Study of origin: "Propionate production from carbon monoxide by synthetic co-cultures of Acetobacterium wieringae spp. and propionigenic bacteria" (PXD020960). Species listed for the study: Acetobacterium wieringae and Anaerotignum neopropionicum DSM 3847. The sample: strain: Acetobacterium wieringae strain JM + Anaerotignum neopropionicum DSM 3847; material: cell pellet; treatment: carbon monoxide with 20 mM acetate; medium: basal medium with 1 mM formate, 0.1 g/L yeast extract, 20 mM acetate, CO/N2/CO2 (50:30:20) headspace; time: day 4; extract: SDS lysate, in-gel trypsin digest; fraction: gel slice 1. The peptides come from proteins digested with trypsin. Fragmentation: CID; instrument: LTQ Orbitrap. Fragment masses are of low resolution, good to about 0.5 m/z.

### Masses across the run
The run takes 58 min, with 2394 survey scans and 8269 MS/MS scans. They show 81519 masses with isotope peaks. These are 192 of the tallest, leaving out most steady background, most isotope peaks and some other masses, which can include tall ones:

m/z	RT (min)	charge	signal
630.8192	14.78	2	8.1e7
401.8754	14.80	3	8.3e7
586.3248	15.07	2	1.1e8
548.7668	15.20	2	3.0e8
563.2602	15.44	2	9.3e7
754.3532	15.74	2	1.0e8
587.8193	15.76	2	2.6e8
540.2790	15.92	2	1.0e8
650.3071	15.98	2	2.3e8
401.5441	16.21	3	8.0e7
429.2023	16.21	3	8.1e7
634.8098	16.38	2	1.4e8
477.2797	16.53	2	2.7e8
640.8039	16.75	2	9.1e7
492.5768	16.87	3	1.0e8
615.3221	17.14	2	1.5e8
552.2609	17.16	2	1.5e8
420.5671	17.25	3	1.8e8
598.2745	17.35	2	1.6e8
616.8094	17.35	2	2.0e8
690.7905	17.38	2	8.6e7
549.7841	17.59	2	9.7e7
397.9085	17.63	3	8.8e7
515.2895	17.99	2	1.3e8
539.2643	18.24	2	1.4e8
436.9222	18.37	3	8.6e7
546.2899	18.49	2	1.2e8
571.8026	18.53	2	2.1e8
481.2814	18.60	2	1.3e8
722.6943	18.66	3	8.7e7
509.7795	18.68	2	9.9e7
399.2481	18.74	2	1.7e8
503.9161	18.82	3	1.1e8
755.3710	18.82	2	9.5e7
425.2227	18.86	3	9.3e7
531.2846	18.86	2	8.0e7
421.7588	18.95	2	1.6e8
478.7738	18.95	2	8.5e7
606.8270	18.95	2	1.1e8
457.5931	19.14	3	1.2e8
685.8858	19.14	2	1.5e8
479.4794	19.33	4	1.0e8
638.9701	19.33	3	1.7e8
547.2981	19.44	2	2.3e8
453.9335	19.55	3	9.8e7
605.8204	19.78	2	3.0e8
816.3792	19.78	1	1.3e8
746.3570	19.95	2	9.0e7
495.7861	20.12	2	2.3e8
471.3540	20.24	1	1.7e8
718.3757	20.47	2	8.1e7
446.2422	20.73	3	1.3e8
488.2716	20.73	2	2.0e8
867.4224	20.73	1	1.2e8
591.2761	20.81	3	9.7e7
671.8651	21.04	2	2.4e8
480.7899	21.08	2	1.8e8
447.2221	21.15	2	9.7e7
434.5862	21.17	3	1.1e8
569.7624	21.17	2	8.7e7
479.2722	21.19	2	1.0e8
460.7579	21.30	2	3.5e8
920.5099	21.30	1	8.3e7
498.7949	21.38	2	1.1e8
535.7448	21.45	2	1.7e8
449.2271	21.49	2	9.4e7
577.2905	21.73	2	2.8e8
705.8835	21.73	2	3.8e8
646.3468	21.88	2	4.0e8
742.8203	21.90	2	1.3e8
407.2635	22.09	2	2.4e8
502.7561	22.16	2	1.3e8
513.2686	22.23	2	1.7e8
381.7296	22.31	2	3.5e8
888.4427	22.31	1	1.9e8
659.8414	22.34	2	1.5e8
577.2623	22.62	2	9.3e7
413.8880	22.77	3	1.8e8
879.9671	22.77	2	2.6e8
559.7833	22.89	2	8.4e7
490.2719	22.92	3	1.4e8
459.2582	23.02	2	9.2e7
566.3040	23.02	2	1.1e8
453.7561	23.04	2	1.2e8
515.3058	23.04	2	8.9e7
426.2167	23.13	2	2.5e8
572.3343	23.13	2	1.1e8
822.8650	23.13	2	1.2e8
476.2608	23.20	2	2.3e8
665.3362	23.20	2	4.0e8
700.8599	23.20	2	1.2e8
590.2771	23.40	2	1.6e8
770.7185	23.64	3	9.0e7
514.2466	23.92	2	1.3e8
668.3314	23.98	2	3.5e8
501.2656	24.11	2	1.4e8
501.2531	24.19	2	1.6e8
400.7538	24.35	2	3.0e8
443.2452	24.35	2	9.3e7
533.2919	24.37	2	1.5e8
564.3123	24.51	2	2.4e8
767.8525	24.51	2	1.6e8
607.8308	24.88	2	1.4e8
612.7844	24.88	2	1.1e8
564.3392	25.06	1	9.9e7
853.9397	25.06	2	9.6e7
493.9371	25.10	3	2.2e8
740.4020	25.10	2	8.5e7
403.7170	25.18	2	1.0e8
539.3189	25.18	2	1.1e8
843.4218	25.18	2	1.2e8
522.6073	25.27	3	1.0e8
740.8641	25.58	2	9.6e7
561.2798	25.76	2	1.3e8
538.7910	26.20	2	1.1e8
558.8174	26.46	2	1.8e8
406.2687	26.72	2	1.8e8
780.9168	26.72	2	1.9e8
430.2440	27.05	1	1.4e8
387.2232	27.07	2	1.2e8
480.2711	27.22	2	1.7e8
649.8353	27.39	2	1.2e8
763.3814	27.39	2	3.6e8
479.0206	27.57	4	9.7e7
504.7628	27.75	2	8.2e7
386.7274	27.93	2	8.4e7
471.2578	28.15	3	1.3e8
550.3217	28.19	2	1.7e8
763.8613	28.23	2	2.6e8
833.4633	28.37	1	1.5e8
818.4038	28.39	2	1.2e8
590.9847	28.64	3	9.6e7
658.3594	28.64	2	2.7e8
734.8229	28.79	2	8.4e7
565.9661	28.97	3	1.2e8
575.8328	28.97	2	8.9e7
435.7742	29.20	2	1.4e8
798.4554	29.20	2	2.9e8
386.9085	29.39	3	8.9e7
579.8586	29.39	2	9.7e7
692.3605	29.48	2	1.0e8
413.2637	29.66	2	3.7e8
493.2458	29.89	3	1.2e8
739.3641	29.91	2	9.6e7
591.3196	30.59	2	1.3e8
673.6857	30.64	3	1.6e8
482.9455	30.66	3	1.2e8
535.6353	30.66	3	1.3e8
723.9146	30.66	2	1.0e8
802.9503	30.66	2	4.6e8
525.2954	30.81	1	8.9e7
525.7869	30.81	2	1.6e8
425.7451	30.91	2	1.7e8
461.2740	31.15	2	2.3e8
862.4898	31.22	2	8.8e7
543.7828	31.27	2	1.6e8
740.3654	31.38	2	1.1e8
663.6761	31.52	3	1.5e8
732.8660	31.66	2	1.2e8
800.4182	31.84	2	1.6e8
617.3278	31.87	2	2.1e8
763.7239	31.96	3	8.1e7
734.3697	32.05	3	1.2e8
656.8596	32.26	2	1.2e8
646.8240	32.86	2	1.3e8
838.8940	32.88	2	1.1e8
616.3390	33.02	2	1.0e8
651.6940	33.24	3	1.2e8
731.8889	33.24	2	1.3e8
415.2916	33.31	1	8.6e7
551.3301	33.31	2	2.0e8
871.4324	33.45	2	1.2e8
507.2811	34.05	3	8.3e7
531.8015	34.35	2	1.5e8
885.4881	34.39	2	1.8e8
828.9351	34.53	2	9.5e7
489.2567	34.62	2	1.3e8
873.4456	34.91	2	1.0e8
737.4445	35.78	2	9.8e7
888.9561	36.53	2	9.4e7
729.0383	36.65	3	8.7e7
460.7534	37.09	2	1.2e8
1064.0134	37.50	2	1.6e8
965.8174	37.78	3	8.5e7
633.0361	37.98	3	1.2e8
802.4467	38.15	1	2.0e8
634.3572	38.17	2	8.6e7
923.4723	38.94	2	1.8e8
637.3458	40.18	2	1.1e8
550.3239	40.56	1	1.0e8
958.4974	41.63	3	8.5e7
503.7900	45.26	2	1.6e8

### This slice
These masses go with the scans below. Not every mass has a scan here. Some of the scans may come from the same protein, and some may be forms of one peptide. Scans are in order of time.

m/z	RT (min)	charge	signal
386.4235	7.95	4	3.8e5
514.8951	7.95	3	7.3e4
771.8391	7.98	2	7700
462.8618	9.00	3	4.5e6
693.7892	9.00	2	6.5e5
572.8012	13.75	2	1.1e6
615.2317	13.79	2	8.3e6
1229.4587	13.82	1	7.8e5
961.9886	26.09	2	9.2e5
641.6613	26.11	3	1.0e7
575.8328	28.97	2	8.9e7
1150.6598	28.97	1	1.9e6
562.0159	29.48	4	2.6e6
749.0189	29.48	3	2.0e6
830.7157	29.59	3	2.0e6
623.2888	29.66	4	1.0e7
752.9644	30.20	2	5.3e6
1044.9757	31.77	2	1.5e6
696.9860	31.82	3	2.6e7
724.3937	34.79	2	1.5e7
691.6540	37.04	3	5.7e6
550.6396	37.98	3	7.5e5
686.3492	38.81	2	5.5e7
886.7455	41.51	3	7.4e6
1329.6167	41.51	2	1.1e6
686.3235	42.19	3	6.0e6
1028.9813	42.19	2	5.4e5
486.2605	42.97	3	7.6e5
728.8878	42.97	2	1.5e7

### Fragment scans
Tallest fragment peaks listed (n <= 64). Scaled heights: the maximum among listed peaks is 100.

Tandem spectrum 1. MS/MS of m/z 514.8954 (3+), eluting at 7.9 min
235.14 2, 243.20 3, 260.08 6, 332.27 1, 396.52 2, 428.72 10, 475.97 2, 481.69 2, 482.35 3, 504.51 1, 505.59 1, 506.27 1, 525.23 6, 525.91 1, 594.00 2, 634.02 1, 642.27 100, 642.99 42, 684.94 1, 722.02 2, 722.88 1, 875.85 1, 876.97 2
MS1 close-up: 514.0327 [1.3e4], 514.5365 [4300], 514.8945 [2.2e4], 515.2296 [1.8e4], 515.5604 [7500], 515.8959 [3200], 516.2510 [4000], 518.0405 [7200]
Annotation: y10^2 = 642.27, y10^3 = 428.72, b2 = 260.08, y8^2 = 525.23
Possible peptides:
#1 VC(+57.02)PHPC(+57.02)ETAC(+57.02)RR	near certain

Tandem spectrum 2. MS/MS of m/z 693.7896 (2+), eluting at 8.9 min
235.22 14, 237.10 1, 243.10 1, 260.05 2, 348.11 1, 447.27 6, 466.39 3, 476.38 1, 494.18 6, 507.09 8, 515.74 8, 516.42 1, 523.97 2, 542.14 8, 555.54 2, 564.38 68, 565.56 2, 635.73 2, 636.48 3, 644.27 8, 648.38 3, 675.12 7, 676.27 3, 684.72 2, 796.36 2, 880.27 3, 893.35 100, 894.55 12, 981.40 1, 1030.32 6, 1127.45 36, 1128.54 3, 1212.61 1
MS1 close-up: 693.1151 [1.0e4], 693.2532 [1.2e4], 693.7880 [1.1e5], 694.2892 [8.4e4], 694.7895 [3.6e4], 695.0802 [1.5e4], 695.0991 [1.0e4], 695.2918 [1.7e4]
Compared with scan 1, this peptide measures about 156.10 Da lighter. Recurring here: that scan's b2. Moved by the same mass, divided by the ion's charge: that scan's y8^2 to 447.27 (y7^2 here), y10^2 to 564.38 (y9^2 here).
Annotation: y7 = 893.35, y9^2 = 564.38, y9 = 1127.45, y4 = 507.09, y10^2 = 644.27, y8^2 = 515.74, b4 = 494.18, y8 = 1030.32, y7^2 = 447.27, a4 = 466.39, y9 iso1 = 1128.54, y5 = 636.48, b7 = 880.27, y6 = 796.36, prec-H2O^2 = 684.72, b2 = 260.05, b8 = 981.40
Possible peptides:
#1 VC(+57.02)PHPC(+57.02)ETAC(+57.02)R	near certain

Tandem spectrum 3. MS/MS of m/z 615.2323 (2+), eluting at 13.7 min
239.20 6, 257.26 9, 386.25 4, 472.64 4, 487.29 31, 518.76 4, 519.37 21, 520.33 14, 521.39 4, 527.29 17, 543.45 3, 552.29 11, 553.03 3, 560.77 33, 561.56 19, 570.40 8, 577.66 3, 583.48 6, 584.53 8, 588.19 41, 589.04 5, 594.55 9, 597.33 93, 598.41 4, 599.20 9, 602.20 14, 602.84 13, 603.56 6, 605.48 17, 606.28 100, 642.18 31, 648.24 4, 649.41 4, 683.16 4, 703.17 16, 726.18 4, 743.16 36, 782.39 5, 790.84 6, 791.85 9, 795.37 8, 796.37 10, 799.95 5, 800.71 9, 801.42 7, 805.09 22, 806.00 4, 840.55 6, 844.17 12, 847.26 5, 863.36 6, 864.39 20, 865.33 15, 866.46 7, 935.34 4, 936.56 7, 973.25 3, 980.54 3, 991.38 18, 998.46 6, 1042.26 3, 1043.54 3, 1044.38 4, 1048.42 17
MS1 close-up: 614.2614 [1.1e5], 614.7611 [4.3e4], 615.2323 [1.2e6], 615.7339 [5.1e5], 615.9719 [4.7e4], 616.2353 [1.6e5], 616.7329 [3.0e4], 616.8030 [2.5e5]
Annotation: prec-H2O^2 = 606.28, b6 = 588.19, y6 = 743.16, b5 = 487.29, y5 = 642.18, b9 = 991.38, y4 = 527.29, b10 = 1048.42, b7 = 703.17, y7 = 844.17, b8 = 863.36, y9 = 998.46, y2 = 239.20, b6 iso1 = 589.04, b4 = 386.25, y6-NH3 = 726.18, b9-H2O = 973.25
Possible peptides:
#1 AC(+57.02)PGTTDC(+57.02)QGY	near certain

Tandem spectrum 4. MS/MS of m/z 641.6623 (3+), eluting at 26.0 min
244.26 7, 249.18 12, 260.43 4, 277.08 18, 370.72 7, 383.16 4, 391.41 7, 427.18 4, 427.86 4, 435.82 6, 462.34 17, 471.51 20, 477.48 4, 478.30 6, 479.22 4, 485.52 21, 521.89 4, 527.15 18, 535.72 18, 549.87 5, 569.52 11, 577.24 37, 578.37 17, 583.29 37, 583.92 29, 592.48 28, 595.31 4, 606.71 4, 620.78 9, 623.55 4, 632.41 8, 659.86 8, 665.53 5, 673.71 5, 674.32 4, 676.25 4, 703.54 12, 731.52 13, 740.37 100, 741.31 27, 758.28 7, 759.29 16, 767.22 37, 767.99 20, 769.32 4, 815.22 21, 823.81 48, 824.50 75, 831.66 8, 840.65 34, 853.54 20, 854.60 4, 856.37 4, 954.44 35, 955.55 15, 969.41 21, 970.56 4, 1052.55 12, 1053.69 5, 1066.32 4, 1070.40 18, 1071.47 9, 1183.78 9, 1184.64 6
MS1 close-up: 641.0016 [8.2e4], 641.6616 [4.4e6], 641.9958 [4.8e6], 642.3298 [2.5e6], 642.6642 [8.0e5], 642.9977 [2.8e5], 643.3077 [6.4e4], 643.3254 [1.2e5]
Annotation: y6 = 740.37, y15^2 = 823.81, y5 = 577.24, b14^2 or y14^2 = 767.22, b11-H2O^2 = 583.29, y8 = 954.44, b15^2 = 840.65, b11^2 = 592.48, y6 iso1 = 741.31, b9^2 = 485.52, b9 = 969.41, y7 = 853.54, b2 = 277.08, b10 = 1070.40, b10^2 = 535.72, y4 = 462.34, y5 iso1 = 578.37, y8 iso1 = 955.55, b13^2 = 731.52, a2 = 249.18, b10-H2O = 1052.55, y13^2 = 703.54, b11 = 1183.78, b10 iso1 = 1071.47, b15-H2O^2 = 831.66, y12^2 = 659.86, y2 = 244.26, y6^2 = 370.72, b8^2 = 435.82, b11 iso1 = 1184.64, y7 iso1 = 854.60, b9 iso1 = 970.56
Possible peptides:
#1 YLIQSGHAVTIYDAM(+15.99)PK	near certain

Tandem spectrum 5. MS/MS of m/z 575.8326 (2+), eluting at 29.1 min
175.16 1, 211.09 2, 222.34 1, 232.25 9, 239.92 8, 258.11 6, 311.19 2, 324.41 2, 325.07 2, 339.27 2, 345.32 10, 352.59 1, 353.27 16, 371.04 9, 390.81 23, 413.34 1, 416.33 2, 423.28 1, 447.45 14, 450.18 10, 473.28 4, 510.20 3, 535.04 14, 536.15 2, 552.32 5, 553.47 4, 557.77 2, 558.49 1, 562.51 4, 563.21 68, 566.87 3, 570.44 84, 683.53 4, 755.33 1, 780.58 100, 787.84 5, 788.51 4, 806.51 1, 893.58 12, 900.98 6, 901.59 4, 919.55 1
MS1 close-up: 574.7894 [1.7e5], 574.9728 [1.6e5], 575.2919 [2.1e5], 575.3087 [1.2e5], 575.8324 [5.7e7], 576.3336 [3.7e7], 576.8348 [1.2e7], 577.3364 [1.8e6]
Annotation: y8 = 780.58, y6 = 570.44, y8^2 = 390.81, b3-H2O = 353.27, y9^2 = 447.45, y9 = 893.58, b4-H2O = 450.18, y3 = 345.32, y2 = 232.25, b2 = 258.11, y6-H2O = 552.32, b9-H2O = 901.59, y5 = 473.28, y7 = 683.53, b8-H2O = 788.51, prec-H2O^2 = 566.87, y4 = 416.33, y1 = 175.16, b8 = 806.51
Possible peptides:
#1 EQLPLPGAIGR	near certain

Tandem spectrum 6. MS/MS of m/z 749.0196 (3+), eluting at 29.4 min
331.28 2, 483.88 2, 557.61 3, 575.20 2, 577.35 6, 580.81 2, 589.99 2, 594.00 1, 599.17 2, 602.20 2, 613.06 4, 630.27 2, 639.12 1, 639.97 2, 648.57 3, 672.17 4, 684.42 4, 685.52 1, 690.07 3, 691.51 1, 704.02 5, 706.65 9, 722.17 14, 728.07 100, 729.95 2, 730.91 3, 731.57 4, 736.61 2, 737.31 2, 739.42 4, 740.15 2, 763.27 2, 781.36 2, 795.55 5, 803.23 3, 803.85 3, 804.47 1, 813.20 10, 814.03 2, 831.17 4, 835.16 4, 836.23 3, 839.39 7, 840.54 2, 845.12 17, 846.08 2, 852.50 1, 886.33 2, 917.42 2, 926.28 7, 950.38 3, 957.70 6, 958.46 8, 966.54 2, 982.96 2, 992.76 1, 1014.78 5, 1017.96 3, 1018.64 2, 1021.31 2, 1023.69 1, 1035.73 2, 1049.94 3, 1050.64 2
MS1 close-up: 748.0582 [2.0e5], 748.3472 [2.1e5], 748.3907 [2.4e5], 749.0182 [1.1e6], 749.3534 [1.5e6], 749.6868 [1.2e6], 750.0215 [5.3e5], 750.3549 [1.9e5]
Annotation: b14^2 = 845.12, b12^2 = 722.17, b7 = 839.39, b5 = 577.35, b13^2 = 795.55, y12^2 = 704.02, y14^2 = 835.16, b7 iso1 = 840.54
Possible peptides:
#1 RFASDFDM(+15.99)THAM(+15.99)FVPEIAK	near certain

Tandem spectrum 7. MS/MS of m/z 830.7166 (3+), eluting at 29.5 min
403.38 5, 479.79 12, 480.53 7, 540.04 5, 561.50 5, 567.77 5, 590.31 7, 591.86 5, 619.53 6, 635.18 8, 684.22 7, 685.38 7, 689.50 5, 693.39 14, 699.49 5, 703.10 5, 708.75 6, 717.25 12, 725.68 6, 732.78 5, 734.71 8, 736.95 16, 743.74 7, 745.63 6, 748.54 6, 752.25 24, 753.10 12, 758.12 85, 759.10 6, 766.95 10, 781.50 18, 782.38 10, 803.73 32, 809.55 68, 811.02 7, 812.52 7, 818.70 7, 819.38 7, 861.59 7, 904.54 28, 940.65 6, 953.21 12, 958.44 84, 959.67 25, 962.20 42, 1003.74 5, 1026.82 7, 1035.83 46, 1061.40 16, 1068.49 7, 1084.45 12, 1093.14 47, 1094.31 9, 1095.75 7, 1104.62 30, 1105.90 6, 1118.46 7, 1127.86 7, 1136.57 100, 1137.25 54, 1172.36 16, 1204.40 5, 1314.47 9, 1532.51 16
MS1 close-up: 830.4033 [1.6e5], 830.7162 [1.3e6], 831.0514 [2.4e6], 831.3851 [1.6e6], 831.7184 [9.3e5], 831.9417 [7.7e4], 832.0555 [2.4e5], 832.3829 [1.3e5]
Annotation: y20^2 = 1136.57, y20^3 or b13-H2O^2 = 758.12, y9 = 958.44, y19^2 = 1093.14, y18^2 or b18^2 = 1035.83, y17^2 = 962.20, y16^2 = 904.54, y21^2 or b21^2 = 1172.36, b13 = 1532.51, y9^2 = 479.79, y17-H2O^2 = 953.21, b12^2 = 717.25, b13^2 = 766.95, b11-H2O^2 or b11-NH3^2 = 635.18, b9 = 1068.49, y8 = 861.59, y6 = 619.53, y9-H2O = 940.65
Possible peptides:
#1 FASDFDM(+15.99)THAM(+15.99)FVPEIAKDTGK	near certain

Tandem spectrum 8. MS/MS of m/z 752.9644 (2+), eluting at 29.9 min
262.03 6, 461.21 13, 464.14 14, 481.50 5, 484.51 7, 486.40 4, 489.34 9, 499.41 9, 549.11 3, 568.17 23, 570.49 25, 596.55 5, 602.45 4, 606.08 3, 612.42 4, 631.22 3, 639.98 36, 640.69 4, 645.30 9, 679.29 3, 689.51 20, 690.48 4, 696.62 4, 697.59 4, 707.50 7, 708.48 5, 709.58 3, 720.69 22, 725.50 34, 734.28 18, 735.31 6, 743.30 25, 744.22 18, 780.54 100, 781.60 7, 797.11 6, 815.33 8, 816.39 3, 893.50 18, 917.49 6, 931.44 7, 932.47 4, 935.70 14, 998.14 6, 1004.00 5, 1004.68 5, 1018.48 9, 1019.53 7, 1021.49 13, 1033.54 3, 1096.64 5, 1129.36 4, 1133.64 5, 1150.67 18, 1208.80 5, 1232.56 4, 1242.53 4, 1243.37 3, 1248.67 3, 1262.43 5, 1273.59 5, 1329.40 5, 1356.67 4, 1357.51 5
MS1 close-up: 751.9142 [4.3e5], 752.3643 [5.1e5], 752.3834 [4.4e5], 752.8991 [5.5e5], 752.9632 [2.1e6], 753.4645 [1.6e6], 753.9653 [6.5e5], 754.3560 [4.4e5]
Against scan 5, this peptide measures about 354.26 Da heavier. Recurring here: scan 5's y6, y8 and y9. Moved by the same mass: that scan's b2 to 612.42 (b5 here).
Annotation: y8 = 780.54, y12^2 = 639.98, b6 = 725.50, y6 = 570.49, y11 = 1150.67, y9 = 893.50, b8 = 935.70, y10 = 1021.49, b4 = 484.51, y8 iso1 = 781.60, b6-H2O = 707.50, b8-H2O = 917.49, y11-NH3 = 1133.64, y13^2 = 696.62, b5 = 612.42
Possible peptides:
#1 LIKEQLPLPGAIGR	near certain

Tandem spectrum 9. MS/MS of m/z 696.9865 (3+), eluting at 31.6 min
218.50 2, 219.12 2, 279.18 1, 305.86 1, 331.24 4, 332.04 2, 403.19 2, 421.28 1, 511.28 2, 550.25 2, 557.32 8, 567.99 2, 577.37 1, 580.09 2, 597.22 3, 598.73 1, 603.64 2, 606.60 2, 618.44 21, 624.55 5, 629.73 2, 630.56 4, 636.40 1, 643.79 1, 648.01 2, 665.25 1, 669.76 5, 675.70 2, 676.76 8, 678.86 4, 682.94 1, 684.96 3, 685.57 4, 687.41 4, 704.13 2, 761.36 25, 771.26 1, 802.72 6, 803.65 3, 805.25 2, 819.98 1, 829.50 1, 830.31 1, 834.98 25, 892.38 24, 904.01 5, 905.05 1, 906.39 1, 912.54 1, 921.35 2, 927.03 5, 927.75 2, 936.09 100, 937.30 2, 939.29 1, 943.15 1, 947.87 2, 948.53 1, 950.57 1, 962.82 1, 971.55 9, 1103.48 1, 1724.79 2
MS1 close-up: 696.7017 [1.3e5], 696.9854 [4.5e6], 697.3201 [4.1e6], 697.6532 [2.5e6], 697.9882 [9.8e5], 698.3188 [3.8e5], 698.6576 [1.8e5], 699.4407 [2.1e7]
Relative to scan 7, this peptide measures about 401.19 Da lighter. Moved by the same mass, divided by the ion's charge: scan 7's y9 to 557.32 (y5 here), y17^2 to 761.36 (y13^2 here), y19^2 to 892.38 (y15^2 here), y20^2 to 936.09 (y16^2 here).
Annotation: y16^2 = 936.09, y14^2 = 834.98, y13^2 = 761.36, y15^2 = 892.38, y16-H2O^3 = 618.44, y17^2 = 971.55, y5 = 557.32, y16-H2O^2 = 927.03, y16^3 = 624.55, y11^2 = 630.56, y3 = 331.24, b2 = 219.12, y10^2 = 580.09, y17^3 = 648.01
Possible peptides:
#1 FASDFDM(+15.99)THAM(+15.99)FVPEIAK	near certain

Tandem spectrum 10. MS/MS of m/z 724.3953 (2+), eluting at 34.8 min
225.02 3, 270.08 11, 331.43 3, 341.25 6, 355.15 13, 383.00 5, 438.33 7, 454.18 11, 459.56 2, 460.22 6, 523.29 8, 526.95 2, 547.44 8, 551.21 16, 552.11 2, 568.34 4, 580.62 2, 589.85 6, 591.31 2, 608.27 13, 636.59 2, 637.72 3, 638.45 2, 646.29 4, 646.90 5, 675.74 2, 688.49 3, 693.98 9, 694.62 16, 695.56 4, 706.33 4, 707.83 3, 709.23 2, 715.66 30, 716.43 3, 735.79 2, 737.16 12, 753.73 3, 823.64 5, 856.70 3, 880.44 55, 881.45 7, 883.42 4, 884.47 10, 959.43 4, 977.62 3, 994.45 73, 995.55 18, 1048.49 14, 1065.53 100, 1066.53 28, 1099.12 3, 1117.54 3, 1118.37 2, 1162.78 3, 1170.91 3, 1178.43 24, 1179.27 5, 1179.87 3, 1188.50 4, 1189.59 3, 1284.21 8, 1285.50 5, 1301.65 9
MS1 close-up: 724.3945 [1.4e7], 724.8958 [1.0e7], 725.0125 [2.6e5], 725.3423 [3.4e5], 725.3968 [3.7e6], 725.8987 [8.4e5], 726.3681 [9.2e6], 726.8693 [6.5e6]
Annotation: y10 = 1065.53, y9 = 994.45, y8 = 880.44, prec-H2O^2 = 715.66, y10 iso1 = 1066.53, y11 = 1178.43, y9 iso1 = 995.55, y6 = 694.62, b6-NH3 = 551.21, y10-NH3 = 1048.49, a4 = 355.15, b7-NH3 = 608.27, b8-NH3 = 737.16, b3 = 270.08, b5 = 454.18, b9-NH3 = 884.47, b13 = 1301.65, y5 = 547.44, y8 iso1 = 881.45, y11^2 = 589.85, y4 = 460.22, y11 iso1 = 1179.27, b6 = 568.34, y6 iso1 = 695.56, b9-H2O = 883.42, y12^2 = 646.29, b12 = 1188.50, b12 iso1 = 1189.59, b11 = 1117.54, b6-NH3 iso1 = 552.11, b11 iso1 = 1118.37
Possible peptides:
#1 VGLIANGEFSEALK	near certain

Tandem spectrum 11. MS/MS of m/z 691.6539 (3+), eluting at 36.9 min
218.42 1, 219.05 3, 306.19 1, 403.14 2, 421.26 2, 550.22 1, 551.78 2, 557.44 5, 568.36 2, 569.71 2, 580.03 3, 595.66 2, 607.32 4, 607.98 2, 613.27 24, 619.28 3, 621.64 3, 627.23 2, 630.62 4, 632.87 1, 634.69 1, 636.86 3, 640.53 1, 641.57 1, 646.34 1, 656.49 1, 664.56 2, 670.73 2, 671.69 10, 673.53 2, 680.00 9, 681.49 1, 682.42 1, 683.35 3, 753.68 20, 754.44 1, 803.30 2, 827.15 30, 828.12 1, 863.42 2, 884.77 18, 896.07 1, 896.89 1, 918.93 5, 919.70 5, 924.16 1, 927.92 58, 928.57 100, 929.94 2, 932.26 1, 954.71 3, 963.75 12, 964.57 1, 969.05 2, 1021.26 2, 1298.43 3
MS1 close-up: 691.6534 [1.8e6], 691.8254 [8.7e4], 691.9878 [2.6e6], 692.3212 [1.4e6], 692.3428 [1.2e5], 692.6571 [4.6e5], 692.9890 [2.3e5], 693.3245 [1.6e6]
Against scan 9, the neutral mass is about 16.00 Da lighter. Recurring here: that scan's b2, y5, y10^2 and y11^2. Shifted by that mass, divided by the ion's charge: scan 9's y13^2 to 753.68, y14^2 to 827.15, y15^2 to 884.77, y16^2 to 927.92, y16^3 to 619.28.
Annotation: b16^2 = 928.57, y16^2 = 927.92, y14^2 = 827.15, y13^2 = 753.68, y15^2 = 884.77, y17^2 or b17^2 = 963.75, y16-H2O^2 = 918.93, y5 = 557.44, y11^2 = 630.62, b2 = 219.05, y10^2 = 580.03, y16^3 = 619.28, b6 = 683.35, y7 = 803.30
Possible peptides:
#1 FASDFDMTHAM(+15.99)FVPEIAK	near certain

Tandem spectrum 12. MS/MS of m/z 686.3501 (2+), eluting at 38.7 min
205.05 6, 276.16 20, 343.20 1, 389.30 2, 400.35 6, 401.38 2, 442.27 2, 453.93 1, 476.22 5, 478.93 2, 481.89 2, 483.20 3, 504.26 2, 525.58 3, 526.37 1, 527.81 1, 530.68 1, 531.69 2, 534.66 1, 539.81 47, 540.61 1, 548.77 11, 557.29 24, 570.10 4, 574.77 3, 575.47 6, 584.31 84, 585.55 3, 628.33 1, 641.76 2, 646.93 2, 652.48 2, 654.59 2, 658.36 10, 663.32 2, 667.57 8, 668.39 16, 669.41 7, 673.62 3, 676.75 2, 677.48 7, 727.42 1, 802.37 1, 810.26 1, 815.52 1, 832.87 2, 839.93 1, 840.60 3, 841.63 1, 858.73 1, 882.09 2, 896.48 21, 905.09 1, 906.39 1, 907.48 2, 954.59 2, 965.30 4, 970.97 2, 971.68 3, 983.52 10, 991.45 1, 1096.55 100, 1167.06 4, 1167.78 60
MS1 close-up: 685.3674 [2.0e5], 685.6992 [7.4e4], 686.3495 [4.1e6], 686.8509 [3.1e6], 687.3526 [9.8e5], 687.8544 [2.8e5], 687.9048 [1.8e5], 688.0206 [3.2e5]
Annotation: b10 = 1096.55, b11^2 = 584.31, b11 = 1167.78, b10-H2O^2 = 539.81, b5 = 557.29, b8 = 896.48, y2 = 276.16, y6-H2O or b6-H2O = 668.39, b10^2 = 548.77, a6 = 658.36, b9 = 983.52, prec-H2O^2 = 677.48, y1 = 205.05, y4 = 476.22
Possible peptides:
#1 RGEVDEPISIAW	near certain

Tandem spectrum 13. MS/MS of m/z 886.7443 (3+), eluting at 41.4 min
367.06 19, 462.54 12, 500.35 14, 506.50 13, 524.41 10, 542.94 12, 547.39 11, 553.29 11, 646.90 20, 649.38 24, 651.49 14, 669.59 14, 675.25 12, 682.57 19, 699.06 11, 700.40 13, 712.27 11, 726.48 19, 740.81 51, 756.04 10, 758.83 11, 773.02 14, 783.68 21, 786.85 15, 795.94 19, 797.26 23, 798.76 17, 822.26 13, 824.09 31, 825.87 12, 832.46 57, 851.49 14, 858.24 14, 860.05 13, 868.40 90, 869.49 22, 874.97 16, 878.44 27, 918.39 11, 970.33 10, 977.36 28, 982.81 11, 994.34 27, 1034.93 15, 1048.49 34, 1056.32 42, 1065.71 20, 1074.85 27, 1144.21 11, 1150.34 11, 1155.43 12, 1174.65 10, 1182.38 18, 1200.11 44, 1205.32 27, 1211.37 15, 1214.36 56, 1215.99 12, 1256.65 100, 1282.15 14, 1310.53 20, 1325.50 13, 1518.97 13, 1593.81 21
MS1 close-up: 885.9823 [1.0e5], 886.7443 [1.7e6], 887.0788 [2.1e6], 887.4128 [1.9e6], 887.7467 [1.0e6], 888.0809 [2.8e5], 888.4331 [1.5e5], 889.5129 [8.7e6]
Relative to scan 10, the neutral mass is about 1210.44 Da heavier. Recurring here: scan 10's y5, y9 and y10.
Annotation: b24^2 = 1256.65, y23^2 = 1214.36, b14^2 = 740.81, b23^2 = 1200.11, b20^2 = 1056.32, b10 = 1048.49, b16-H2O^2 = 824.09, y9 = 994.34, y23-H2O^2 = 1205.32, b15 = 1593.81, y10 = 1065.71, b12 = 1310.53, b11 = 1211.37, b18^2 = 918.39, y5 = 547.39
Possible peptides:
#1 AC(+57.02)PGTTDC(+57.02)QGYVGLIANGEFSEALK	very likely

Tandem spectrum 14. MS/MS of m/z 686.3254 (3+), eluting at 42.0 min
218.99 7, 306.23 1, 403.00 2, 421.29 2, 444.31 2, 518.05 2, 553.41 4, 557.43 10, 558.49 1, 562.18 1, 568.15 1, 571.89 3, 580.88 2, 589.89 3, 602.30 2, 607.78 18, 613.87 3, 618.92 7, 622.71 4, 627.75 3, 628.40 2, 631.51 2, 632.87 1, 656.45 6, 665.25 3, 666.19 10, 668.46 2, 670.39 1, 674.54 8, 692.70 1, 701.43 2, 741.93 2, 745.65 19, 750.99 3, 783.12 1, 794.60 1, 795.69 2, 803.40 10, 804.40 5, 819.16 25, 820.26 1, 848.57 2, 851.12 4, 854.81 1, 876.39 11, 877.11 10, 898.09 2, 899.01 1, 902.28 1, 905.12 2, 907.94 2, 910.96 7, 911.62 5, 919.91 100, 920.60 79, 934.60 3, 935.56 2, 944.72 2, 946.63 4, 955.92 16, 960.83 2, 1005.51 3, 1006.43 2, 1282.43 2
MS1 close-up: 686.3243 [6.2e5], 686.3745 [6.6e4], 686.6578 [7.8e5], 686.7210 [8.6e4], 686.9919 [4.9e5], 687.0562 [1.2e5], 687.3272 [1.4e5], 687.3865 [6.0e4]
Relative to scan 11, the neutral mass is about 15.99 Da lighter. The peaks in common include that scan's b2, y5 and y7. Shifted by that mass, divided by the ion's charge: that scan's y10^2 to 571.89, y11^2 to 622.71, y13^2 to 745.65, y14^2 to 819.16, y15^2 to 876.39.
Annotation: y16^2 = 919.91, y14^2 = 819.16, y13^2 = 745.65, y16-H2O^3 = 607.78, b17^2 or y17^2 = 955.92, y15^2 = 876.39, y7 = 803.40, y5 = 557.43, b6-NH3 = 666.19, y16-H2O^2 = 910.96, b2 = 218.99, b11-H2O^2 = 618.92, y6 = 656.45, y7 iso1 = 804.40, y17-H2O^2 = 946.63, y11^2 = 622.71, b10-H2O^2 = 553.41, y8 = 934.60, y10^2 = 571.89, b6-H2O = 665.25, b13^2 = 750.99, y9 = 1005.51, b11^2 = 627.75, b4 = 421.29, y8 iso1 = 935.56, y9 iso1 = 1006.43, y5 iso1 = 558.49
Possible peptides:
#1 FASDFDMTHAMFVPEIAK	near certain

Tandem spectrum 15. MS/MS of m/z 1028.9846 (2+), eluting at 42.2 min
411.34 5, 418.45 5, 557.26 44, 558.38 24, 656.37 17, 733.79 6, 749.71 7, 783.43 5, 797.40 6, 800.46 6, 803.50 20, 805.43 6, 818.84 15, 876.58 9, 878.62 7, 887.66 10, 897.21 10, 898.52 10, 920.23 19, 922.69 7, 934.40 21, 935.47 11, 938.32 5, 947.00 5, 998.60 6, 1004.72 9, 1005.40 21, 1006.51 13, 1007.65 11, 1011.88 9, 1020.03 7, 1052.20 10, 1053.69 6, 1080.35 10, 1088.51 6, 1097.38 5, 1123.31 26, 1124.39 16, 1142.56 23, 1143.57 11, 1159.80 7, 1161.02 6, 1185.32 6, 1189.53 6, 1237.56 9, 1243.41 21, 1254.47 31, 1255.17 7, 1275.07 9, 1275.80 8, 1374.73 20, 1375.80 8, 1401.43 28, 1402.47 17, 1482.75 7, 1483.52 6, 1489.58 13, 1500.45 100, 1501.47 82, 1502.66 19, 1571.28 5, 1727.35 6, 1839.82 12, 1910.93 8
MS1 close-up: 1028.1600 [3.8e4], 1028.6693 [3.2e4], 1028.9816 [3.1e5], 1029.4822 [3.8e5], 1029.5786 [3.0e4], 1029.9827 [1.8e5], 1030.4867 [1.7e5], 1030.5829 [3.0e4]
The same neutral mass as scan 14, at another charge and at about the same time. Recurring here: scan 14's y5, y6, y7, y8, y9, y14^2 and y15^2.
Annotation: b13 = 1500.45, b13 iso1 = 1501.47, y5 = 557.26, b11 = 1254.47, b12 = 1401.43, b10 = 1123.31, y10 = 1142.56, y9 = 1005.40, y11 = 1243.41, y8 = 934.40, y7 = 803.50, y12 = 1374.73, y16^2 or b16^2 = 920.23, b12 iso1 = 1402.47, y6 = 656.37, b10 iso1 = 1124.39, y14^2 = 818.84, y13 = 1489.58, y9 iso1 = 1006.51, b16 = 1839.82, y10 iso1 = 1143.57, y8 iso1 = 935.47, b9 = 1052.20, b8-H2O = 897.21, y15^2 = 876.58, y12 iso1 = 1375.80, b17 = 1910.93, prec-H2O^2 = 1020.03
Possible peptides:
#1 FASDFDMTHAMFVPEIAK	near certain

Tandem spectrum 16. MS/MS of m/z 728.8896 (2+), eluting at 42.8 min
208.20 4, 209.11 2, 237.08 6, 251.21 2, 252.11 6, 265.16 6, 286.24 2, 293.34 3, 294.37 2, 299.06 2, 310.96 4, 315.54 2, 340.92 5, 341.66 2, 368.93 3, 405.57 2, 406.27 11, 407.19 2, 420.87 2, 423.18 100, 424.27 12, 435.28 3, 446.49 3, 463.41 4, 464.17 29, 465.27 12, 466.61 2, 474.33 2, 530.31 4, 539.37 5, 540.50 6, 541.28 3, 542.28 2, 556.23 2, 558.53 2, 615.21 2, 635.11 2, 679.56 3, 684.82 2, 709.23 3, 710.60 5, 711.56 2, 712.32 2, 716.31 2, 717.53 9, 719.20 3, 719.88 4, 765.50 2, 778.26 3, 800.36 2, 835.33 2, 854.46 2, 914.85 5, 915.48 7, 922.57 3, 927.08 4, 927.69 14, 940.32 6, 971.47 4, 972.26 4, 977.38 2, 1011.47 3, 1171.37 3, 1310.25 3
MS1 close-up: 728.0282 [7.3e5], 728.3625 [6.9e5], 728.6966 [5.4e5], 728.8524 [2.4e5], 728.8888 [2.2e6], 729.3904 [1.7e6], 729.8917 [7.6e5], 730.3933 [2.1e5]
Annotation: y8^2 = 464.17, y8 = 927.69, y6 = 717.53, b5 = 530.31, b10 = 1011.47, y3 = 446.49, b9-H2O = 922.57, b3 = 286.24
Possible peptides:
#1 GEVDEPISIAWLK	near certain

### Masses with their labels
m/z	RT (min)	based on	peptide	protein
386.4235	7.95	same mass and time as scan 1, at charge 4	VC(+57.02)PHPC(+57.02)ETAC(+57.02)RR	Molybdopterin-dependent oxidoreductase (A0A5D0WW32)
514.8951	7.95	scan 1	VC(+57.02)PHPC(+57.02)ETAC(+57.02)RR	Molybdopterin-dependent oxidoreductase (A0A5D0WW32)
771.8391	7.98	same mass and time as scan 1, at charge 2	VC(+57.02)PHPC(+57.02)ETAC(+57.02)RR	Molybdopterin-dependent oxidoreductase (A0A5D0WW32)
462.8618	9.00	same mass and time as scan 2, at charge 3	VC(+57.02)PHPC(+57.02)ETAC(+57.02)R	Molybdopterin-dependent oxidoreductase (A0A5D0WW32)
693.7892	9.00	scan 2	VC(+57.02)PHPC(+57.02)ETAC(+57.02)R	Molybdopterin-dependent oxidoreductase (A0A5D0WW32)
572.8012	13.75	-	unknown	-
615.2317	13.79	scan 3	AC(+57.02)PGTTDC(+57.02)QGY	Molybdopterin-dependent oxidoreductase (A0A5D0WW32)
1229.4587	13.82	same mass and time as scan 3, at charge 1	AC(+57.02)PGTTDC(+57.02)QGY	Molybdopterin-dependent oxidoreductase (A0A5D0WW32)
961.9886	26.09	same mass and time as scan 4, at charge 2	YLIQSGHAVTIYDAM(+15.99)PK	Molybdopterin-dependent oxidoreductase (A0A5D0WW32)
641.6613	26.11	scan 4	YLIQSGHAVTIYDAM(+15.99)PK	Molybdopterin-dependent oxidoreductase (A0A5D0WW32)
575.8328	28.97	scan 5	EQLPLPGAIGR	Molybdopterin-dependent oxidoreductase (A0A5D0WW32)
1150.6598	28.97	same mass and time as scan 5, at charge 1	EQLPLPGAIGR	Molybdopterin-dependent oxidoreductase (A0A5D0WW32)
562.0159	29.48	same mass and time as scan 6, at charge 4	RFASDFDM(+15.99)THAM(+15.99)FVPEIAK	Molybdopterin-dependent oxidoreductase (A0A5D0WW32)
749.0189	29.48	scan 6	RFASDFDM(+15.99)THAM(+15.99)FVPEIAK	Molybdopterin-dependent oxidoreductase (A0A5D0WW32)
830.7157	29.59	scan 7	FASDFDM(+15.99)THAM(+15.99)FVPEIAKDTGK	Molybdopterin-dependent oxidoreductase (A0A5D0WW32)
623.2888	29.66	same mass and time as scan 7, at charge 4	FASDFDM(+15.99)THAM(+15.99)FVPEIAKDTGK	Molybdopterin-dependent oxidoreductase (A0A5D0WW32)
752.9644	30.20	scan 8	LIKEQLPLPGAIGR	Molybdopterin-dependent oxidoreductase (A0A5D0WW32)
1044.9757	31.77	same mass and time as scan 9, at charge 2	FASDFDM(+15.99)THAM(+15.99)FVPEIAK	Molybdopterin-dependent oxidoreductase (A0A5D0WW32)
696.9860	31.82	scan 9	FASDFDM(+15.99)THAM(+15.99)FVPEIAK	Molybdopterin-dependent oxidoreductase (A0A5D0WW32)
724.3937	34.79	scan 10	VGLIANGEFSEALK	Molybdopterin-dependent oxidoreductase (A0A5D0WW32)
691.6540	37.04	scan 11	FASDFDMTHAM(+15.99)FVPEIAK	Molybdopterin-dependent oxidoreductase (A0A5D0WW32)
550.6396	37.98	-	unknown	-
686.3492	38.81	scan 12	RGEVDEPISIAW	Molybdopterin-dependent oxidoreductase (A0A5D0WW32)
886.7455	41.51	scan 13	AC(+57.02)PGTTDC(+57.02)QGYVGLIANGEFSEALK	Molybdopterin-dependent oxidoreductase (A0A5D0WW32)
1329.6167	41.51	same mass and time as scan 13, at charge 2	AC(+57.02)PGTTDC(+57.02)QGYVGLIANGEFSEALK	Molybdopterin-dependent oxidoreductase (A0A5D0WW32)
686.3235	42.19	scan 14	FASDFDMTHAMFVPEIAK	Molybdopterin-dependent oxidoreductase (A0A5D0WW32)
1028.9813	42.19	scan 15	FASDFDMTHAMFVPEIAK	Molybdopterin-dependent oxidoreductase (A0A5D0WW32)
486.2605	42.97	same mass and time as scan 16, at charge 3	GEVDEPISIAWLK	Molybdopterin-dependent oxidoreductase (A0A5D0WW32)
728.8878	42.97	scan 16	GEVDEPISIAWLK	Molybdopterin-dependent oxidoreductase (A0A5D0WW32)

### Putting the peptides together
- Scans 1, 2, 3, 4, 5, 6, 7, 8, 9, 10, 11, 12, 13, 14, 15 and 16: 13 peptides of Molybdopterin-dependent oxidoreductase (FXB42_01835, A0A5D0WW32). These scans cover residues 107-193 and 210-226 of its 1171 residues.